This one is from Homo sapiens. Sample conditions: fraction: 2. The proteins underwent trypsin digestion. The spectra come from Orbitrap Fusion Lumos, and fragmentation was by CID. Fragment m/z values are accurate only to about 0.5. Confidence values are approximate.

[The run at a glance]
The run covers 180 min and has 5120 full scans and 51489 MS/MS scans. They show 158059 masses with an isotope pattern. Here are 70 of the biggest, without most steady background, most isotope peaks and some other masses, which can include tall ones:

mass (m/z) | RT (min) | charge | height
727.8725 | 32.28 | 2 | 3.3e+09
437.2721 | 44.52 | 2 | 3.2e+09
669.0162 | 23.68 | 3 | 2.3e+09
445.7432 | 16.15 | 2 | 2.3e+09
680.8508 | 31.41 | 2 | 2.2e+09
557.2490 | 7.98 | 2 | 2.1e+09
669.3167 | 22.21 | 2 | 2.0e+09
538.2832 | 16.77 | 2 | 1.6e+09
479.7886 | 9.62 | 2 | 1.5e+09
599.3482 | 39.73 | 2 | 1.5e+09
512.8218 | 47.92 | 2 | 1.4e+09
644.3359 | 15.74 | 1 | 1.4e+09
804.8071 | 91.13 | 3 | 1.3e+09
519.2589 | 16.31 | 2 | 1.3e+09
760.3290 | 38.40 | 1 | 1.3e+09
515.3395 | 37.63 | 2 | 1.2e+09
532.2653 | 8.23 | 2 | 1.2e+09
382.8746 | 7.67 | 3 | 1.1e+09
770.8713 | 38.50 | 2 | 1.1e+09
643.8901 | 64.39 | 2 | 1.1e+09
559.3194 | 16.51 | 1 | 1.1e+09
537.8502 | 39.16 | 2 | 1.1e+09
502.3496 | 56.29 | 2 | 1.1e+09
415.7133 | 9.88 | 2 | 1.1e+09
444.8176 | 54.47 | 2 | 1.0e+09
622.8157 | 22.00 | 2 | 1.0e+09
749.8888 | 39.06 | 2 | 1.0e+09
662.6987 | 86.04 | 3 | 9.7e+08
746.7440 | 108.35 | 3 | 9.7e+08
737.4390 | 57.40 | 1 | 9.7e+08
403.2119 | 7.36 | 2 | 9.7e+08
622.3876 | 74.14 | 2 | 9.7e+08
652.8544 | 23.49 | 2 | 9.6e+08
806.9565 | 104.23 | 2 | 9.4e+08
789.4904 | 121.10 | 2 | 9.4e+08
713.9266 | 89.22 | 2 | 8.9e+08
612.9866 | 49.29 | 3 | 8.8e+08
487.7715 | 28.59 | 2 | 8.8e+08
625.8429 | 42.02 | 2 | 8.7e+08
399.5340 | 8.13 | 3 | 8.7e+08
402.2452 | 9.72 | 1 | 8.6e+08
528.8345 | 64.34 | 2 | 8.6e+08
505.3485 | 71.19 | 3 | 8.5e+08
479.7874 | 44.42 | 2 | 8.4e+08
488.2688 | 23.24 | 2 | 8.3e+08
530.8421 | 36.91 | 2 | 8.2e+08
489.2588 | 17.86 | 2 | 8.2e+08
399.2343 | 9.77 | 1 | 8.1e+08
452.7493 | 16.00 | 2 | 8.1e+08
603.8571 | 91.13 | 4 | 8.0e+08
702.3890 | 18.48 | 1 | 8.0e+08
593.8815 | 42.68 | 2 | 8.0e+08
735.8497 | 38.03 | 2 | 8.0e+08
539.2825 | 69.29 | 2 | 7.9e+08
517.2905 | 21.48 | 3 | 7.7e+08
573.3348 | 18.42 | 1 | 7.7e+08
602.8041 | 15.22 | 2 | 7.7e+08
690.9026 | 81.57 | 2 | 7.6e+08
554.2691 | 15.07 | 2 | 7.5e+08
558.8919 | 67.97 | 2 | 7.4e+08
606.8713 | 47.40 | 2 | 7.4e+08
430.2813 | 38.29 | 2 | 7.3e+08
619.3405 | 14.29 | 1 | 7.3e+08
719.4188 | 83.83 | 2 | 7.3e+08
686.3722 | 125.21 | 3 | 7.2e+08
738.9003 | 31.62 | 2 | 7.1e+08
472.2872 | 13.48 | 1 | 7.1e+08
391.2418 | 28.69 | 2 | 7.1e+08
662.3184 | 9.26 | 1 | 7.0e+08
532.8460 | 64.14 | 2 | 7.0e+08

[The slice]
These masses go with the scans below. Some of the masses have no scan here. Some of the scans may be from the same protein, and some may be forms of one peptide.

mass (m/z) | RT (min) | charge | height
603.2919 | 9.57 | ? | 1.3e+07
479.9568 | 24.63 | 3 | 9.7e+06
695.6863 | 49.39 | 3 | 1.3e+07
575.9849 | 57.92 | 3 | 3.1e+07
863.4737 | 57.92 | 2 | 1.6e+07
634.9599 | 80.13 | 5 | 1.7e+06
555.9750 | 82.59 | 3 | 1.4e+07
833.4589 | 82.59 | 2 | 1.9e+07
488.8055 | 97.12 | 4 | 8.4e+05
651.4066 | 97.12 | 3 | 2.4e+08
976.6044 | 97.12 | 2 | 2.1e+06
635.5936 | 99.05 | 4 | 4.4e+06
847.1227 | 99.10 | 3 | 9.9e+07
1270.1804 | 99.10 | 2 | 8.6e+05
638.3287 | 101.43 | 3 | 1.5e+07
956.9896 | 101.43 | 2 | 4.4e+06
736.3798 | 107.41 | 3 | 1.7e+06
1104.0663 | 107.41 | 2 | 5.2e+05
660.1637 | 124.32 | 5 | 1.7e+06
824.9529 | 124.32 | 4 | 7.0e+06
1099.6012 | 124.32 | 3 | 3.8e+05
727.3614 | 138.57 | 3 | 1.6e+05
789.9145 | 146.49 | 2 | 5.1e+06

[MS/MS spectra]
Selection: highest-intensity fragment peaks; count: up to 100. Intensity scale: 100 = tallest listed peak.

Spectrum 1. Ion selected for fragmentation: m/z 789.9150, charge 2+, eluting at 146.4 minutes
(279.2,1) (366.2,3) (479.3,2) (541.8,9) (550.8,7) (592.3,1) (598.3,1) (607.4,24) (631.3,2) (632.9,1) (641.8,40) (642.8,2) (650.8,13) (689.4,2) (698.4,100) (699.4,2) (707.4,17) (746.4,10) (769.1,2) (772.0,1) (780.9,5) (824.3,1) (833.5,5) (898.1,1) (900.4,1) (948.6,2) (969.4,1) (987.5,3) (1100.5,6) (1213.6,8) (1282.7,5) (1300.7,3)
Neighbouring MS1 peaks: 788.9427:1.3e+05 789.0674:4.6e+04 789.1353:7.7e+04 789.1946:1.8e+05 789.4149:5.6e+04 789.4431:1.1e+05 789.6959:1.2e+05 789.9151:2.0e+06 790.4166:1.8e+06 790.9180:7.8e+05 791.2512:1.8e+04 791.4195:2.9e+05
Marked peaks: 279.2 -> y2+, 366.2 -> y3+, 479.3 -> y4+, 592.3 -> y5+, 833.5 -> y8+, 948.6 -> y9+, 631.3 -> b4+, 746.4 -> b5+, 900.4 -> b7+, 987.5 -> b8+, 1100.5 -> b9+, 1213.6 -> b10+, 1300.7 -> b11+, 969.4 -> b8-H2O+, 1282.7 -> b11-H2O+, 780.9 -> p-H2O++
Candidate: [TMT6plex]-GQSEDPGSLLSLF [secure, 99%]
Protein: Amino acid transporter heavy chain SLC3A2 (SLC3A2, P08195)

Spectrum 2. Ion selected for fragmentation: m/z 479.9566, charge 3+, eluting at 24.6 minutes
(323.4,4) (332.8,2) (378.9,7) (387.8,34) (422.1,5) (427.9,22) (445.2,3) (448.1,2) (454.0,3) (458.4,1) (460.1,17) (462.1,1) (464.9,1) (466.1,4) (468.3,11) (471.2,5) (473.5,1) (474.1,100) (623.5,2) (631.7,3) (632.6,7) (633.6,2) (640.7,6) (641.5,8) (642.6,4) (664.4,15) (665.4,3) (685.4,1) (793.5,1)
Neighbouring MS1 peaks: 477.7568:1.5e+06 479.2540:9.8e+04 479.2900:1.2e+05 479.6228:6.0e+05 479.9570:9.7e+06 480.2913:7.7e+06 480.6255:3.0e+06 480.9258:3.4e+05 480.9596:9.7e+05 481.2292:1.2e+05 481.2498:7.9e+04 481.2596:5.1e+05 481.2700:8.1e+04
Marked peaks: 323.4 -> y3++, 387.8 -> y4++, 664.4 -> b3+, 332.8 -> b3++, 454.0 -> b5++, 632.6 -> b6++, 474.1 -> p-H2O+++, 665.4 -> b3+ 13C
Candidate: [TMT6plex]-YRDELK[TMT6plex]R [secure, 98%]
Protein: DNA replication licensing factor MCM5 (MCM5, P33992)

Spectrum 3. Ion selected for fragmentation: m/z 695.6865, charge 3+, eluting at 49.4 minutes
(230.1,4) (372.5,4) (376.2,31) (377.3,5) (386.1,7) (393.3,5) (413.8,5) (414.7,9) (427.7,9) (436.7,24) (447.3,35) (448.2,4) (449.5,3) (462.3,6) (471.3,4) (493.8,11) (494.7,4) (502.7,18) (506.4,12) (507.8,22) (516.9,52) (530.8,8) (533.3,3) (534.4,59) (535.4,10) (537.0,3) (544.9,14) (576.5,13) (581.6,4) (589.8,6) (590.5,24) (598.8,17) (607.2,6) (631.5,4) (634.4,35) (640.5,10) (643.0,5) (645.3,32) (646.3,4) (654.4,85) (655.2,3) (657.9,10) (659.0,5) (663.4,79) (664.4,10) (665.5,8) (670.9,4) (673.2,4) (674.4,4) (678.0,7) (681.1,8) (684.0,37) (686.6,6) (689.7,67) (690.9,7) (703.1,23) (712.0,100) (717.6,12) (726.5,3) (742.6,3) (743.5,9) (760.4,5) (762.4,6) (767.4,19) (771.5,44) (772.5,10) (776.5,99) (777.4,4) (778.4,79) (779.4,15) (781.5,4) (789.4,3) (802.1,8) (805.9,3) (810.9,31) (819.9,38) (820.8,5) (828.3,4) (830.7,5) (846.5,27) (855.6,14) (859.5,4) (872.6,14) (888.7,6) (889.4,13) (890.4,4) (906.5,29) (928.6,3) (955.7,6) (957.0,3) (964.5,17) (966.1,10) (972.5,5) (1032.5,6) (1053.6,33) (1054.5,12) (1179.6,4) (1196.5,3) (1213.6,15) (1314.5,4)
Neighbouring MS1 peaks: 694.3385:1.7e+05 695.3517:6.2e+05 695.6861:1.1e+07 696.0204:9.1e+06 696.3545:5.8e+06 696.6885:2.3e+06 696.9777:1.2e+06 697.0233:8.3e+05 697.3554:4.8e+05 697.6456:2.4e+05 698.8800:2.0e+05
Marked peaks: 376.2 -> y1+, 447.3 -> y2+, 534.4 -> y3+, 663.4 -> y4+, 778.4 -> y5+, 906.5 -> y6+, 1053.6 -> y7+, 1213.6 -> y8+, 607.2 -> y8++, 657.9 -> y9++, 726.5 -> y10++, 393.3 -> b1+, 506.4 -> b2+, 634.4 -> b3+, 771.5 -> b4+, 872.6 -> b5+, 436.7 -> b5++, 1032.5 -> b6+, 516.9 -> b6++, 1179.6 -> b7+, 590.5 -> b7++, 654.4 -> b8++, 712.0 -> b9++, 776.5 -> b10++, 819.9 -> b11++, 855.6 -> b12++, 889.4 -> y6-NH3+, 507.8 -> b6-H2O++, 767.4 -> b10-H2O++, 810.9 -> b11-H2O++, 846.5 -> b12-H2O++, 743.5 -> a4+, 598.8 -> y8-NH3++ or y8-H2O++, 645.3 -> b8-H2O++ or y4-H2O+, 689.7 -> p-H2O+++, 377.3 -> y1+ 13C, 448.2 -> y2+ 13C, 535.4 -> y3+ 13C, 664.4 -> y4+ 13C, 772.5 -> b4+ 13C, 779.4 -> y5+ 13C, 890.4 -> y6-NH3+ 13C, 1054.5 -> y7+ 13C
Candidate: [TMT6plex]-YIQHTC[Carbamidomethyl]FQDESAK[TMT6plex] [secure, 99%]
Protein: Plakophilin-1 (PKP1, Q13835)

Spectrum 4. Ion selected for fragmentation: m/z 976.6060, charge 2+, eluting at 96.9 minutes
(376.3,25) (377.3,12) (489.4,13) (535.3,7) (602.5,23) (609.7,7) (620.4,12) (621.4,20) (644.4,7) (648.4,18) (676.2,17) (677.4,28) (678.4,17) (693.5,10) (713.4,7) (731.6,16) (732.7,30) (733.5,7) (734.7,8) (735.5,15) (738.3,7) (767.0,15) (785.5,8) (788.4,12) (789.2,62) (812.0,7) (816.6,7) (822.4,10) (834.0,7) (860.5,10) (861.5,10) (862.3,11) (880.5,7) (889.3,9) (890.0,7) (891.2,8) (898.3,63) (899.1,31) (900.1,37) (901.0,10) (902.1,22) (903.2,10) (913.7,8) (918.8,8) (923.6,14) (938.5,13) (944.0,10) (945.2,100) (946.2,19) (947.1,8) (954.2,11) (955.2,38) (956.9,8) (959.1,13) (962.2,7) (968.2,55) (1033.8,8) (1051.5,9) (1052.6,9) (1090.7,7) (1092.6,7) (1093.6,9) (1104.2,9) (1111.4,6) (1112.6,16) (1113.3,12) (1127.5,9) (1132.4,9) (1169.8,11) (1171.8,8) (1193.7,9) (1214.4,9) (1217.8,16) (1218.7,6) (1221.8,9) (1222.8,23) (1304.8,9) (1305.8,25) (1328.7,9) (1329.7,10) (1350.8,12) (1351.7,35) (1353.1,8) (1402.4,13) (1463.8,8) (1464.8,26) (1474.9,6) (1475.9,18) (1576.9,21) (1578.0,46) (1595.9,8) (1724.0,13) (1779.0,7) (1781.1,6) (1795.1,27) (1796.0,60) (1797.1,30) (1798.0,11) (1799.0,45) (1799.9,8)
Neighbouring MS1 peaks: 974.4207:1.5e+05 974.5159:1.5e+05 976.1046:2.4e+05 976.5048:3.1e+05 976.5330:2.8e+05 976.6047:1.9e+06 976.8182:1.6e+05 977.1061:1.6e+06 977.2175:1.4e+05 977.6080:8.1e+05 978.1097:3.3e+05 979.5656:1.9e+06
Marked peaks: 376.3 -> y1+, 489.4 -> y2+, 602.5 -> y3+, 731.6 -> y4+, 860.5 -> y5+, 1217.8 -> y6+, 609.7 -> y6++, 1304.8 -> y7+, 1474.9 -> y9+, 535.3 -> b3+, 648.4 -> b4+, 735.5 -> b5+, 1092.6 -> b6+, 1221.8 -> b7+, 1350.8 -> b8+, 1463.8 -> b9+, 732.7 -> b9++, 1576.9 -> b10+, 713.4 -> y4-H2O+, 620.4 -> a4+, 1218.7 -> y6+ 13C
Candidate: [TMT6plex]-FTGLSK[TMT6plex]EELLK[TMT6plex] [secure, 99%]
Protein: Amino acid transporter heavy chain SLC3A2 (SLC3A2, P08195)

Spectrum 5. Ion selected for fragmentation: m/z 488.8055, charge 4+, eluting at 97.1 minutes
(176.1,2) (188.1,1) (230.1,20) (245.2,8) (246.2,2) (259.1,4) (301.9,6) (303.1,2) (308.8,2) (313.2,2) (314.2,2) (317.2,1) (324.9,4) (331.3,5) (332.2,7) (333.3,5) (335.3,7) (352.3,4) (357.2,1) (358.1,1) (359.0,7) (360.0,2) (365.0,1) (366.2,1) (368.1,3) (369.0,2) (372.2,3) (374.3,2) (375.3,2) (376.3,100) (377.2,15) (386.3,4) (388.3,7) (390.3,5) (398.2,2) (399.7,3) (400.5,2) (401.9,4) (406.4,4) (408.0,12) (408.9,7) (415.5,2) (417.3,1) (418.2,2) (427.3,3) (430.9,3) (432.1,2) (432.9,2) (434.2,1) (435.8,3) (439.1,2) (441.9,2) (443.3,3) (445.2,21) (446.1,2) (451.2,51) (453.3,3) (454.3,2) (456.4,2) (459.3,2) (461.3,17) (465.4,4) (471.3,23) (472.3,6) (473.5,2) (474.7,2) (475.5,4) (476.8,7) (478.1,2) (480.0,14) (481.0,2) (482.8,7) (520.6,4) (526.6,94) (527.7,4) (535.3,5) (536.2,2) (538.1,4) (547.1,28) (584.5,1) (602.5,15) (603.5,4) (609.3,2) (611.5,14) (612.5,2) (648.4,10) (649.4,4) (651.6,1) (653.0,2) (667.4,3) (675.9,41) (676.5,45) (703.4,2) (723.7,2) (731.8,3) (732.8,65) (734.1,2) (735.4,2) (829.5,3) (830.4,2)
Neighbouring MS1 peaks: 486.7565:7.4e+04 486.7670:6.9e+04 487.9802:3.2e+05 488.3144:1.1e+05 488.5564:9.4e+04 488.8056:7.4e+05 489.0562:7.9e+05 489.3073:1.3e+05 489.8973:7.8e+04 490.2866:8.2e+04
The same neutral mass as scan 4, at another charge and at about the same time. Recurring here: scan 4's b3+, b4+, b9++, y1+ and y3+.
Marked peaks: 376.3 -> y1+, 602.5 -> y3+, 535.3 -> b3+, 648.4 -> b4+, 547.1 -> b6++, 611.5 -> b7++, 675.9 -> b8++, 732.8 -> b9++, 471.3 -> y2-H2O+, 472.3 -> y2-H2O+ 13C, 536.2 -> b3+ 13C, 603.5 -> y3+ 13C, 649.4 -> b4+ 13C
Candidate: [TMT6plex]-FTGLSK[TMT6plex]EELLK[TMT6plex] [secure, 99%]
Protein: Amino acid transporter heavy chain SLC3A2 (SLC3A2, P08195)

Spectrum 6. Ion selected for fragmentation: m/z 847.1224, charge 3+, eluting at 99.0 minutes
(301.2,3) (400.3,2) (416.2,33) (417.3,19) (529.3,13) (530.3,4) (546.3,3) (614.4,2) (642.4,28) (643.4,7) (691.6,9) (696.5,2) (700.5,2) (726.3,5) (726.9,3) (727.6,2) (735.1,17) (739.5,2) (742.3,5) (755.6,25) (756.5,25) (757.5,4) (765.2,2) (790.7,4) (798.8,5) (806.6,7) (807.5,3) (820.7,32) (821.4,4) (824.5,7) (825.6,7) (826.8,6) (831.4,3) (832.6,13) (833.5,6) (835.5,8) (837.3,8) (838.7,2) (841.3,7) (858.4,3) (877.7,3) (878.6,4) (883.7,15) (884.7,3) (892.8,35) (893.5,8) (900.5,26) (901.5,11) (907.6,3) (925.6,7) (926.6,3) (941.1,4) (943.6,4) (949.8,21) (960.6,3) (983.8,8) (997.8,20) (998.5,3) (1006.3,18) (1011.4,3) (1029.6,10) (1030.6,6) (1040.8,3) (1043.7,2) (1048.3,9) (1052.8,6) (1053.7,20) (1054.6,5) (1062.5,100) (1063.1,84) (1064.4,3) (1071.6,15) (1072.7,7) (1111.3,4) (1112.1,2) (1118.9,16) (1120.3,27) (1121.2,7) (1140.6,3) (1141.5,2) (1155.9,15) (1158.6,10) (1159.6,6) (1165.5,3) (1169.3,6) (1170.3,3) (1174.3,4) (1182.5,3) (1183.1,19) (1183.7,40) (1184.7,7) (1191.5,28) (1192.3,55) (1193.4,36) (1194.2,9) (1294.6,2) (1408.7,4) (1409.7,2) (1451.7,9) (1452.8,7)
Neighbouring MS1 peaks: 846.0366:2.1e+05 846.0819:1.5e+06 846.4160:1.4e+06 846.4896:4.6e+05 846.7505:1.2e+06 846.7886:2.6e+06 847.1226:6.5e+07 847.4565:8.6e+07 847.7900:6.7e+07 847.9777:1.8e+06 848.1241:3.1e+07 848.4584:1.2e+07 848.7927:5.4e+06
Marked peaks: 417.3 -> y3+, 546.3 -> y4+, 756.5 -> y6+, 900.5 -> y8+, 1029.6 -> y9+, 1158.6 -> y10+, 735.1 -> y13++, 949.8 -> y17++, 1006.3 -> y18++, 1120.3 -> y20++, 301.2 -> b1+, 416.2 -> b2+, 529.3 -> b3+, 642.4 -> b4+, 755.6 -> b5+, 943.6 -> b7+, 1071.6 -> b8+, 691.6 -> b11++, 820.7 -> b13++, 997.8 -> b17++, 1118.9 -> b19++, 1183.1 -> b20++, 1451.7 -> y13-NH3+, 824.5 -> b6-H2O+, 925.6 -> b7-H2O+, 883.7 -> b15-H2O++, 892.8 -> b15++ or y16++, 1062.5 -> y19++ or b18++, 530.3 -> b3+ 13C, 643.4 -> b4+ 13C, 757.5 -> y6+ 13C, 901.5 -> y8+ 13C, 926.6 -> b7-H2O+ 13C, 1030.6 -> y9+ 13C, 1072.7 -> b8+ 13C, 1159.6 -> y10+ 13C, 1452.8 -> y13-NH3+ 13C
Candidate: [TMT6plex]-ADLLLSTQPGREEGSPLELER [secure, 99%]
Protein: Amino acid transporter heavy chain SLC3A2 (SLC3A2, P08195)

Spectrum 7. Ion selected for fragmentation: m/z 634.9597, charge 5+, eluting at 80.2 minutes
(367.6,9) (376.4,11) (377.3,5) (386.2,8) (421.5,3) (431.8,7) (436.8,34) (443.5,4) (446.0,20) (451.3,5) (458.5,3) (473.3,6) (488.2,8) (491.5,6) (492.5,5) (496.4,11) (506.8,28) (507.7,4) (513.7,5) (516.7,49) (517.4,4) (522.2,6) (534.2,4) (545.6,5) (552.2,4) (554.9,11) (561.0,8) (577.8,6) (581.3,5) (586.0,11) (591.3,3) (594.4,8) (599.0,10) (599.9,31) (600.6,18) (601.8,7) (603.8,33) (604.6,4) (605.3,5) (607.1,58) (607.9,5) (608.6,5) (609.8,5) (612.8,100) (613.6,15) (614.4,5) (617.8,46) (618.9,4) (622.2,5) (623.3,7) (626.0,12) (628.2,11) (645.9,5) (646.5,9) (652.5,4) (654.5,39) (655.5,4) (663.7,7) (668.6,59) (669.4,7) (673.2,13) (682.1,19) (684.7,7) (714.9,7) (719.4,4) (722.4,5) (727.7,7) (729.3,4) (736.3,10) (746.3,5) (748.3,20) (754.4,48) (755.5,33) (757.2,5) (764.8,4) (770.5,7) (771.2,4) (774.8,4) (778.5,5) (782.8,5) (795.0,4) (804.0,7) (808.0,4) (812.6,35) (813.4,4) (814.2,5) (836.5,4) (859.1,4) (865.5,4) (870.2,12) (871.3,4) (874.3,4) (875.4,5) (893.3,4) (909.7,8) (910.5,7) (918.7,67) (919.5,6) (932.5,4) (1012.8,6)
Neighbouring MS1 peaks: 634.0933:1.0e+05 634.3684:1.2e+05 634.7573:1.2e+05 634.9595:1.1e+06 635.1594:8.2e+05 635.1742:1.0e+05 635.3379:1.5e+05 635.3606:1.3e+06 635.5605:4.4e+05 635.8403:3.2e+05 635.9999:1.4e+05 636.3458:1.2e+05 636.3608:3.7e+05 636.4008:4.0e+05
Marked peaks: 376.4 -> y1+, 367.6 -> y2++, 496.4 -> y4++, 561.0 -> y5++, 617.8 -> y6++, 682.1 -> y7++, 812.6 -> y9++, 870.2 -> y10++, 918.7 -> y11++, 612.8 -> y11+++, 506.8 -> b5++, 599.9 -> b6++, 668.6 -> b7++, 516.7 -> b9+++, 554.9 -> b10+++, 603.8 -> b11+++, 646.5 -> b12+++
Candidate: [TMT6plex]-K[TMT6plex]LALQWHPDNFQNEEEK[TMT6plex]K[TMT6plex] [secure, 99%]
Protein: DnaJ homolog subfamily C member 3 (DNAJC3, Q13217)

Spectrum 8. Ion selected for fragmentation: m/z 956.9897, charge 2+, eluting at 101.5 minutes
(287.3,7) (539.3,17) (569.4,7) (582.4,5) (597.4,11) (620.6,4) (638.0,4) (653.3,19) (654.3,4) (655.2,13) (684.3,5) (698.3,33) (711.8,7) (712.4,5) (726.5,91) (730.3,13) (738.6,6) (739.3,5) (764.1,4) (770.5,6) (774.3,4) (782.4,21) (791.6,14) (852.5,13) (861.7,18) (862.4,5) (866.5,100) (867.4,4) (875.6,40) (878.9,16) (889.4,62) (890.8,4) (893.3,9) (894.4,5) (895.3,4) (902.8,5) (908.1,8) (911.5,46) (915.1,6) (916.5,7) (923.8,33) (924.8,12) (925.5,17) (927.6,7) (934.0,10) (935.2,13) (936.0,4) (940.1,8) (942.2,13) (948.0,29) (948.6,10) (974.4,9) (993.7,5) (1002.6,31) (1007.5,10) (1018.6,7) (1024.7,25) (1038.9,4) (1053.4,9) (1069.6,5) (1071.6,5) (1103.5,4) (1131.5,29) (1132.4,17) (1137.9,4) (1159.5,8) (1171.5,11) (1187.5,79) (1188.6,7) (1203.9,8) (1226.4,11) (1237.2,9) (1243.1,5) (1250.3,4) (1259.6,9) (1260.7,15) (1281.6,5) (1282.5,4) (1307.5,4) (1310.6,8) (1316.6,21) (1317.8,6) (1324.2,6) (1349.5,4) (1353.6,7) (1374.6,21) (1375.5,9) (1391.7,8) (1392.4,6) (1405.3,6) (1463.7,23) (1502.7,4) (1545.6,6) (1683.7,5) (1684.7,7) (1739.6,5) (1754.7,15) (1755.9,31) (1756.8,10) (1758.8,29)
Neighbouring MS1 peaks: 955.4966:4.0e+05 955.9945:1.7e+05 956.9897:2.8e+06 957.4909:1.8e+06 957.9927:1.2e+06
Marked peaks: 539.3 -> y2+, 653.3 -> y3+, 782.4 -> y4+, 911.5 -> y5+, 1024.7 -> y6+, 1187.5 -> y7+, 1316.6 -> y8+, 1463.7 -> y9+, 287.3 -> b1+, 597.4 -> b3+, 726.5 -> b4+, 889.4 -> b5+, 1002.6 -> b6+, 1131.5 -> b7+, 1260.7 -> b8+, 1374.6 -> b9+, 866.5 -> b10++, 1007.5 -> y6-NH3+, 569.4 -> a3+, 698.3 -> a4+, 948.0 -> p-H2O++, 654.3 -> y3+ 13C, 1132.4 -> b7+ 13C, 1188.6 -> y7+ 13C, 1317.8 -> y8+ 13C, 1375.5 -> b9+ 13C
Candidate: [TMT6plex]-GYFEYIEENK[TMT6plex]Y [secure, 99%]
Protein: Heterogeneous nuclear ribonucleoprotein U (HNRNPU, Q00839)

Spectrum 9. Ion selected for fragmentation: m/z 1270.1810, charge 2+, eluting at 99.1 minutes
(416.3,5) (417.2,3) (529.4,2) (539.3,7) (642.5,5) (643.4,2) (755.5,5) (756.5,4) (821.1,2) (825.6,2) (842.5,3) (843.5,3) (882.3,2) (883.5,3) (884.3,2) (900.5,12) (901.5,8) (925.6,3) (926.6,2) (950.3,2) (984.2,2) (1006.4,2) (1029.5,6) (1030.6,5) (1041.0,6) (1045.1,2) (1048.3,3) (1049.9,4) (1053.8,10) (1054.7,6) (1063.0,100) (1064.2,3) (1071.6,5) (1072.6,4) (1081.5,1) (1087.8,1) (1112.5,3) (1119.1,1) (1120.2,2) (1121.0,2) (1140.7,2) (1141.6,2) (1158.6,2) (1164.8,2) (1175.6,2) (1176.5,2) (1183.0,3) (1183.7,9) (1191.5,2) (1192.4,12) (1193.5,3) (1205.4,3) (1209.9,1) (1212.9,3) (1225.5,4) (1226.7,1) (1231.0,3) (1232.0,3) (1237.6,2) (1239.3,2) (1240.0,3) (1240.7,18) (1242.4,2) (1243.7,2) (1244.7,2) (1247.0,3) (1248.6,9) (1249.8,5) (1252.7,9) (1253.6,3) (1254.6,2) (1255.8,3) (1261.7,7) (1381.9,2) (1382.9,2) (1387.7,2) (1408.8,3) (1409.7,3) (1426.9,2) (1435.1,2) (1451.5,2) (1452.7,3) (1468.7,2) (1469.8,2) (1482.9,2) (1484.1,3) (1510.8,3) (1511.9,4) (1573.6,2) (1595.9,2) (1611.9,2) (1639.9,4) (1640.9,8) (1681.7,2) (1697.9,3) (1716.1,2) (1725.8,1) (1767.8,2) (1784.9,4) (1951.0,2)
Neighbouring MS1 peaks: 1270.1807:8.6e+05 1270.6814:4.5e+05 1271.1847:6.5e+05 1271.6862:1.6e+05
Same neutral mass as scan 6, in a different charge state and at about the same time. Recurring here: that scan's b4+, b5+, b8+, y3+, y8+, y9+, y10+ and y20++.
Marked peaks: 417.2 -> y3+, 843.5 -> y7+, 900.5 -> y8+, 1029.5 -> y9+, 1158.6 -> y10+, 1697.9 -> y15+, 1784.9 -> y16+, 1063.0 -> y19++, 1120.2 -> y20++, 416.3 -> b2+, 529.4 -> b3+, 642.5 -> b4+, 755.5 -> b5+, 842.5 -> b6+, 1071.6 -> b8+, 1381.9 -> b11+, 1510.8 -> b12+, 1639.9 -> b13+, 883.5 -> y8-NH3+, 925.6 -> b7-H2O+, 1482.9 -> a12+, 643.4 -> b4+ 13C, 901.5 -> y8+ 13C, 926.6 -> b7-H2O+ 13C, 1030.6 -> y9+ 13C, 1072.6 -> b8+ 13C, 1382.9 -> b11+ 13C
Candidate: [TMT6plex]-ADLLLSTQPGREEGSPLELER [secure, 99%]
Protein: Amino acid transporter heavy chain SLC3A2 (SLC3A2, P08195)

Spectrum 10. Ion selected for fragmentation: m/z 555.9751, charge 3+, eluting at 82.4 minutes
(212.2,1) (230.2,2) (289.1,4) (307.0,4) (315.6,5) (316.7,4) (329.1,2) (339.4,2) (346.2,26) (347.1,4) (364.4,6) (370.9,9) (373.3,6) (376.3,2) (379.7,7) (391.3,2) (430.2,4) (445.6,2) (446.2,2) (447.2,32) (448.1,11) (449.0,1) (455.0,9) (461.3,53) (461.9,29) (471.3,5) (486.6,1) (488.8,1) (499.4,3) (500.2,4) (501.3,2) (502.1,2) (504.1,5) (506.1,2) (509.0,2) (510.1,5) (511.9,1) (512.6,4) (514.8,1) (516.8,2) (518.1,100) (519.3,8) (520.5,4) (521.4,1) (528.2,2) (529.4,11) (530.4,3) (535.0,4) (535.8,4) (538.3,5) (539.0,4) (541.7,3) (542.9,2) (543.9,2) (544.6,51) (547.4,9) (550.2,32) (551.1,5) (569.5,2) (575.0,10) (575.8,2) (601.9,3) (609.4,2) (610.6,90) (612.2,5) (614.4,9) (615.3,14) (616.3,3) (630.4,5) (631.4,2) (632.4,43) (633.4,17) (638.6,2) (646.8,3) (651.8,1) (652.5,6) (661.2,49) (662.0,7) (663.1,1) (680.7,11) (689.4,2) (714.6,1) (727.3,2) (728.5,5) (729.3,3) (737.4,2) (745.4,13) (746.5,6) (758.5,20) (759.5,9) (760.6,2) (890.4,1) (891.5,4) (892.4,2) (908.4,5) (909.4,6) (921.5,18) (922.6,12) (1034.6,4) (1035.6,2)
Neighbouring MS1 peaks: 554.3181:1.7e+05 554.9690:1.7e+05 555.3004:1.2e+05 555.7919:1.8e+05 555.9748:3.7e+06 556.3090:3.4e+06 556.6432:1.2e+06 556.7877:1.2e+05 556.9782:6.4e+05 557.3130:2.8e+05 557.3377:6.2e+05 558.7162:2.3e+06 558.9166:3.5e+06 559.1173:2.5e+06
Marked peaks: 289.1 -> y2+, 346.2 -> y3+, 447.2 -> y4+, 632.4 -> y6+, 745.4 -> y7+, 373.3 -> y7++, 908.4 -> y8+, 455.0 -> y8++, 529.4 -> b3+, 630.4 -> b4+, 758.5 -> b5+, 921.5 -> b6+, 461.3 -> b6++, 1034.6 -> b7+, 575.0 -> b8++, 610.6 -> b9++, 661.2 -> b10++, 500.2 -> y5-H2O+, 615.3 -> y6-NH3+, 891.5 -> y8-NH3+, 680.7 -> b11-H2O++, 518.1 -> b7++ or y5+, 550.2 -> p-H2O+++, 448.1 -> y4+ 13C, 530.4 -> b3+ 13C, 616.3 -> y6-NH3+ 13C, 631.4 -> b4+ 13C, 633.4 -> y6+ 13C, 759.5 -> b5+ 13C, 892.4 -> y8-NH3+ 13C, 922.6 -> b6+ 13C, 1035.6 -> b7+ 13C
Candidate: [TMT6plex]-SLVTQYLNATGNR [secure, 99%]
Protein: Amino acid transporter heavy chain SLC3A2 (SLC3A2, P08195)

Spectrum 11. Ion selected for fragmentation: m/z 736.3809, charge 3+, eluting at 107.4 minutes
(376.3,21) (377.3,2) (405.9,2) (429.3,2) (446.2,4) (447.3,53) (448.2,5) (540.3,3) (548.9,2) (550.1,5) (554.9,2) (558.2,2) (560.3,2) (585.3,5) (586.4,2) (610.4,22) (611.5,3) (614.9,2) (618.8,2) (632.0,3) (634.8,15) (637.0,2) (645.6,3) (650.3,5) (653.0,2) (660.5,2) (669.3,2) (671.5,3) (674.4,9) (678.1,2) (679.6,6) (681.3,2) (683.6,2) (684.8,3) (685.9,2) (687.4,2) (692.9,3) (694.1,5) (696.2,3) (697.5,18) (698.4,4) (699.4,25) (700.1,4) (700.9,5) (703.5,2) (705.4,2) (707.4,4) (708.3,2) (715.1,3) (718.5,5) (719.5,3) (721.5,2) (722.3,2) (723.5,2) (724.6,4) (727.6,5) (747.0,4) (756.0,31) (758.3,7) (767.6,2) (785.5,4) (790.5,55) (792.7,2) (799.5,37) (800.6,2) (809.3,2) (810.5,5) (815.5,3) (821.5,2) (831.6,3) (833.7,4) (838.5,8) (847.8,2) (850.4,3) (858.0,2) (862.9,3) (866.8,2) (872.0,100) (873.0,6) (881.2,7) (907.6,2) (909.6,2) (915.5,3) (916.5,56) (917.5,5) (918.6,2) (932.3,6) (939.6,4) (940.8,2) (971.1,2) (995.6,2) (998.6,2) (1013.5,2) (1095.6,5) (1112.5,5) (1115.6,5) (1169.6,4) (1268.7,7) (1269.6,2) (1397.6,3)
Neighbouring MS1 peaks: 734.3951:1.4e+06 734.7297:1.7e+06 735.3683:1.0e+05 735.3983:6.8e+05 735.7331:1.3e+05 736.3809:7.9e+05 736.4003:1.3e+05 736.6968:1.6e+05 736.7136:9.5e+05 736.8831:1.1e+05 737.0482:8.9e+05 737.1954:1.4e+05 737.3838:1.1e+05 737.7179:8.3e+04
Marked peaks: 376.3 -> y1+, 447.3 -> y2+, 610.4 -> y3+, 697.5 -> y4+, 939.6 -> y6+, 838.5 -> b5+, 1169.6 -> b8+, 1268.7 -> b9+, 634.8 -> b9++, 1397.6 -> b10+, 699.4 -> b10++, 756.0 -> b11++, 799.5 -> b12++, 429.3 -> y2-H2O+, 821.5 -> b5-NH3+, 790.5 -> b12-H2O++, 611.5 -> y3+ 13C, 698.4 -> y4+ 13C, 940.8 -> y6+ 13C, 1269.6 -> b9+ 13C
Candidate: [TMT6plex]-FANFESDEVELSYAK[TMT6plex] [secure, 99%]
Protein: Heterogeneous nuclear ribonucleoprotein U (HNRNPU, Q00839)

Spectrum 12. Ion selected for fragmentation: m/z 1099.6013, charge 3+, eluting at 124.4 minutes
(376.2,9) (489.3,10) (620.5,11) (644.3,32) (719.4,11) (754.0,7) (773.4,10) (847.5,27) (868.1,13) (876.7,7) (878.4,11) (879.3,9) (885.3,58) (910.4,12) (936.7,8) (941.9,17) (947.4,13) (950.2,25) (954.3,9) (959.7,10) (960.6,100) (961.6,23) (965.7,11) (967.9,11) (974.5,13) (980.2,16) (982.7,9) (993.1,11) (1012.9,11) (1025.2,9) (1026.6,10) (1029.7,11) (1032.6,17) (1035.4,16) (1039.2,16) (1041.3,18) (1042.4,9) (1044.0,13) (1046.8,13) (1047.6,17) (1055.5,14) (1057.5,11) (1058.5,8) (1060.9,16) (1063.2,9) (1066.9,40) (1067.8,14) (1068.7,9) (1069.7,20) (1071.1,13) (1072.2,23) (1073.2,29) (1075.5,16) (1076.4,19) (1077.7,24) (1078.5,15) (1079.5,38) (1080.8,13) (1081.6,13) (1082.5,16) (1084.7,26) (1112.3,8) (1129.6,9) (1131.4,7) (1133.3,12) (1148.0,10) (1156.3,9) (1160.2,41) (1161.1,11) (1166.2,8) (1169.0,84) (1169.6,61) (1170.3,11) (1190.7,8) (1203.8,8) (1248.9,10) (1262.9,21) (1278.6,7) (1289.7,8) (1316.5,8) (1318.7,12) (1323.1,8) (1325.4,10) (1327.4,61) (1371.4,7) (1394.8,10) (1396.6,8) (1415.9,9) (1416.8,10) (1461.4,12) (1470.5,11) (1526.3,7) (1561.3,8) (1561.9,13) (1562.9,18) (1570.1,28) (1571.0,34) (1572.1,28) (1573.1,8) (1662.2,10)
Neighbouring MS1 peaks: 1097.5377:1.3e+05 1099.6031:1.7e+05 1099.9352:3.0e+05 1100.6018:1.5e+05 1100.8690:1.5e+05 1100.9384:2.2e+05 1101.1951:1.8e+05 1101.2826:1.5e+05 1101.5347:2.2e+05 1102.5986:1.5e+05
Marked peaks: 376.2 -> y1+, 489.3 -> y2+, 620.5 -> y3+, 719.4 -> y4+, 847.5 -> y5+, 960.6 -> y6+, 1075.5 -> y7+, 1203.8 -> y8+, 1316.5 -> y9+, 1415.9 -> y10+, 1084.7 -> y17++, 1262.9 -> y20++, 1327.4 -> y21++, 885.3 -> y21+++, 947.4 -> y23+++, 644.3 -> b4+, 773.4 -> b5+, 1129.6 -> b8+, 876.7 -> b14++, 1047.6 -> b17++, 1169.0 -> b19++, 1289.7 -> b21++, 868.1 -> b14-H2O++, 1160.2 -> b19-H2O++, 961.6 -> y6+ 13C, 1416.8 -> y10+ 13C
Candidate: [TMT6plex]-EVADEVTRPRPSGEEVLQDIQVMLK[TMT6plex] [secure, 99%]
Protein: DNA replication licensing factor MCM5 (MCM5, P33992)

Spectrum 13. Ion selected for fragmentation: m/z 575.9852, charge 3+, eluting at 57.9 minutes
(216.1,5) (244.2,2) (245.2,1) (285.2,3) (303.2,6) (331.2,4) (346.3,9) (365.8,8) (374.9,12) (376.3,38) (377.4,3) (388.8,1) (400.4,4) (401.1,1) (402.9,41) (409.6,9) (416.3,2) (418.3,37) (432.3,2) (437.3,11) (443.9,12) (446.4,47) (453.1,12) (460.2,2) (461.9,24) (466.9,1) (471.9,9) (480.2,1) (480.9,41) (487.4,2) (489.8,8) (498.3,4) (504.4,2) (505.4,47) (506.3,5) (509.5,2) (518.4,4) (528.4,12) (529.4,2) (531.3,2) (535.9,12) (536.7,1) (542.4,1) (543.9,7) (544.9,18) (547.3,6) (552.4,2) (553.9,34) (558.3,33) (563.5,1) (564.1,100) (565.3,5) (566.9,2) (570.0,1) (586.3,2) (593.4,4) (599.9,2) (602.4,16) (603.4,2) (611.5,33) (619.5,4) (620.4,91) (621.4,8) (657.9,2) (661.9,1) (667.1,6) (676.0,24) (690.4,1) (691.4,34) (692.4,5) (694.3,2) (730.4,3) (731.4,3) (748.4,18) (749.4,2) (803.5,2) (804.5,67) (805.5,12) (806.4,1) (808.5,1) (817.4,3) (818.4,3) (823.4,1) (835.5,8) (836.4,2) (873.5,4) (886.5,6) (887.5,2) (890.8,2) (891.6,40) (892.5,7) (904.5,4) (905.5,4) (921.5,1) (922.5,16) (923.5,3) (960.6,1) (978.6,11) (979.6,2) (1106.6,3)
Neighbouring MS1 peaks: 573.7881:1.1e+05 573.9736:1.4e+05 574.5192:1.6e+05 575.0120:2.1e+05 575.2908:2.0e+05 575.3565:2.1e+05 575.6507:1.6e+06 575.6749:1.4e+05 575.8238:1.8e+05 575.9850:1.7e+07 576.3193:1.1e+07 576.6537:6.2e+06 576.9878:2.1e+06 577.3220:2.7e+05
Marked peaks: 376.3 -> y1+, 505.4 -> y2+, 620.4 -> y3+, 748.4 -> y4+, 374.9 -> y4++, 835.5 -> y5+, 418.3 -> y5++, 922.5 -> y6+, 461.9 -> y6++, 518.4 -> y7++, 400.4 -> b2+, 528.4 -> b3+, 691.4 -> b4+, 346.3 -> b4++, 804.5 -> b5+, 402.9 -> b5++, 891.6 -> b6+, 446.4 -> b6++, 978.6 -> b7+, 489.8 -> b7++, 1106.6 -> b8+, 553.9 -> b8++, 611.5 -> b9++, 676.0 -> b10++, 487.4 -> y2-H2O+, 730.4 -> y4-H2O+, 731.4 -> y4-NH3+, 817.4 -> y5-H2O+, 818.4 -> y5-NH3+, 904.5 -> y6-H2O+, 905.5 -> y6-NH3+, 873.5 -> b6-H2O+, 437.3 -> b6-H2O++, 480.9 -> b7-H2O++, 544.9 -> b8-H2O++, 602.4 -> y3-H2O+ or b9-H2O++, 377.4 -> y1+ 13C, 506.3 -> y2+ 13C, 529.4 -> b3+ 13C, 621.4 -> y3+ 13C, 692.4 -> b4+ 13C, 749.4 -> y4+ 13C, 805.5 -> b5+ 13C, 836.4 -> y5+ 13C, 892.5 -> b6+ 13C, 923.5 -> y6+ 13C, 979.6 -> b7+ 13C
Candidate: [TMT6plex]-AVQYLSSQDEK[TMT6plex] [secure, 99%]
Protein: Plakophilin-1 (PKP1, Q13835)

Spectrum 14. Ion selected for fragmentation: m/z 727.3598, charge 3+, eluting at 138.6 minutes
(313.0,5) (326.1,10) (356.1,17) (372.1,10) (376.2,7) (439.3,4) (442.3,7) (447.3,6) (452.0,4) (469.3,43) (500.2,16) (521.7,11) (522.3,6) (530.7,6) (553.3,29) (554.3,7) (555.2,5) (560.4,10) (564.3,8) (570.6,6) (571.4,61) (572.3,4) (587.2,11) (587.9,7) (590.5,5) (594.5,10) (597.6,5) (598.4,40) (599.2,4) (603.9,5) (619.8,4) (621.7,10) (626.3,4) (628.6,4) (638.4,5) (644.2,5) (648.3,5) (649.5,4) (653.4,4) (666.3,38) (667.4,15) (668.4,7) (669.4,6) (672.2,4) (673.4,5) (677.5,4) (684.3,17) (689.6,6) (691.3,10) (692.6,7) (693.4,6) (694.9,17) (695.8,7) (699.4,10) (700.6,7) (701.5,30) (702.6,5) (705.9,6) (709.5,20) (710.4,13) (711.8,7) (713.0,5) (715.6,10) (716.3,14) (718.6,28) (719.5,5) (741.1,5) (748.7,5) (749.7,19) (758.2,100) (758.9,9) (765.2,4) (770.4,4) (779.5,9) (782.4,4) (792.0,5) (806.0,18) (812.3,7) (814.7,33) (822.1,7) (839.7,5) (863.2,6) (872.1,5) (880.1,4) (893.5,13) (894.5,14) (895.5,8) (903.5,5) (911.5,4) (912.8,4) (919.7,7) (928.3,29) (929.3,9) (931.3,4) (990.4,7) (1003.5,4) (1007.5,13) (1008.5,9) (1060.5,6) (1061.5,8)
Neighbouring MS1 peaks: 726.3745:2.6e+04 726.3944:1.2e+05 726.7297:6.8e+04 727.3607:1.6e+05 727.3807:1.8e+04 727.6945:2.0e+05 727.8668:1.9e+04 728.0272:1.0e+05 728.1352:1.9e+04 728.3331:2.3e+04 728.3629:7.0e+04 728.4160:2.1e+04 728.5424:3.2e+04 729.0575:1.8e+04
Marked peaks: 326.1 -> y2+, 439.3 -> y3+, 553.3 -> y4+, 666.3 -> y5+, 779.5 -> y6+, 893.5 -> y7+, 1007.5 -> y8+, 626.3 -> y10++, 1060.5 -> b7+, 587.2 -> b8++, 701.5 -> b10++, 758.2 -> b11++, 814.7 -> b12++, 928.3 -> b14++, 648.3 -> y5-H2O+, 911.5 -> b6-H2O+, 554.3 -> y4+ 13C, 667.4 -> y5+ 13C, 1008.5 -> y8+ 13C
Candidate: [TMT6plex]-QYFSSSMLNNIINLC[Trioxidation]R [uncertain, 40%]
Protein: Plakophilin-1 (PKP1, Q13835), if the peptide is right

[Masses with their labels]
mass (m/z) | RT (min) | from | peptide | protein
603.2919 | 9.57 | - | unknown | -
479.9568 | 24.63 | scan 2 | [TMT6plex]-YRDELK[TMT6plex]R | MCM5
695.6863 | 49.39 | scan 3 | [TMT6plex]-YIQHTC[Carbamidomethyl]FQDESAK[TMT6plex] | PKP1
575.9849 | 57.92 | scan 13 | [TMT6plex]-AVQYLSSQDEK[TMT6plex] | PKP1
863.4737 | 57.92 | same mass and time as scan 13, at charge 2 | [TMT6plex]-AVQYLSSQDEK[TMT6plex] | PKP1
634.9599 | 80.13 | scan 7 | [TMT6plex]-K[TMT6plex]LALQWHPDNFQNEEEK[TMT6plex]K[TMT6plex] | DNAJC3
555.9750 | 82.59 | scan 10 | [TMT6plex]-SLVTQYLNATGNR | SLC3A2
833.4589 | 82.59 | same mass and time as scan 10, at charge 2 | [TMT6plex]-SLVTQYLNATGNR | SLC3A2
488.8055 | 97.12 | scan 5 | [TMT6plex]-FTGLSK[TMT6plex]EELLK[TMT6plex] | SLC3A2
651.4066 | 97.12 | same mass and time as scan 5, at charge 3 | [TMT6plex]-FTGLSK[TMT6plex]EELLK[TMT6plex] | SLC3A2
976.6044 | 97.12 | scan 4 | [TMT6plex]-FTGLSK[TMT6plex]EELLK[TMT6plex] | SLC3A2
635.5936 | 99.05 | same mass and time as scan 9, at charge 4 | [TMT6plex]-ADLLLSTQPGREEGSPLELER | SLC3A2
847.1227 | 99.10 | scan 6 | [TMT6plex]-ADLLLSTQPGREEGSPLELER | SLC3A2
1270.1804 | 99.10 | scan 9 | [TMT6plex]-ADLLLSTQPGREEGSPLELER | SLC3A2
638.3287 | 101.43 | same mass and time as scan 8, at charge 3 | [TMT6plex]-GYFEYIEENK[TMT6plex]Y | HNRNPU
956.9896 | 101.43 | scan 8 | [TMT6plex]-GYFEYIEENK[TMT6plex]Y | HNRNPU
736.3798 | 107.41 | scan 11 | [TMT6plex]-FANFESDEVELSYAK[TMT6plex] | HNRNPU
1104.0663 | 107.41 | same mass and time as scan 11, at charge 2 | [TMT6plex]-FANFESDEVELSYAK[TMT6plex] | HNRNPU
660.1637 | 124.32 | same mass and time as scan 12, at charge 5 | [TMT6plex]-EVADEVTRPRPSGEEVLQDIQVMLK[TMT6plex] | MCM5
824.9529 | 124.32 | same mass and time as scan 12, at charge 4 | [TMT6plex]-EVADEVTRPRPSGEEVLQDIQVMLK[TMT6plex] | MCM5
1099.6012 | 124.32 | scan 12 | [TMT6plex]-EVADEVTRPRPSGEEVLQDIQVMLK[TMT6plex] | MCM5
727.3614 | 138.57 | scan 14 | [TMT6plex]-QYFSSSMLNNIINLC[Trioxidation]R (only a guess) | PKP1, if the peptide is right
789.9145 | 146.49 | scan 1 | [TMT6plex]-GQSEDPGSLLSLF | SLC3A2

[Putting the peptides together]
- Scans 1, 4, 5, 6, 9 and 10: 4 peptides of Amino acid transporter heavy chain SLC3A2 (SLC3A2, P08195). These scans cover residues 161-171, 417-429, 511-523 and 593-613 of its 630 residues.
- Scans 2 and 12: 2 peptides of DNA replication licensing factor MCM5 (MCM5, P33992). These scans cover residues 55-61 and 105-129 of its 734 residues.
- Scans 3 and 13: 2 peptides of Plakophilin-1 (PKP1, Q13835). These scans cover residues 250-260 and 268-280 of its 747 residues. Scan 14 may belong here too.
- Scans 8 and 11: 2 peptides of Heterogeneous nuclear ribonucleoprotein U (HNRNPU, Q00839). These scans cover residues 256-266 and 409-423 of its 825 residues.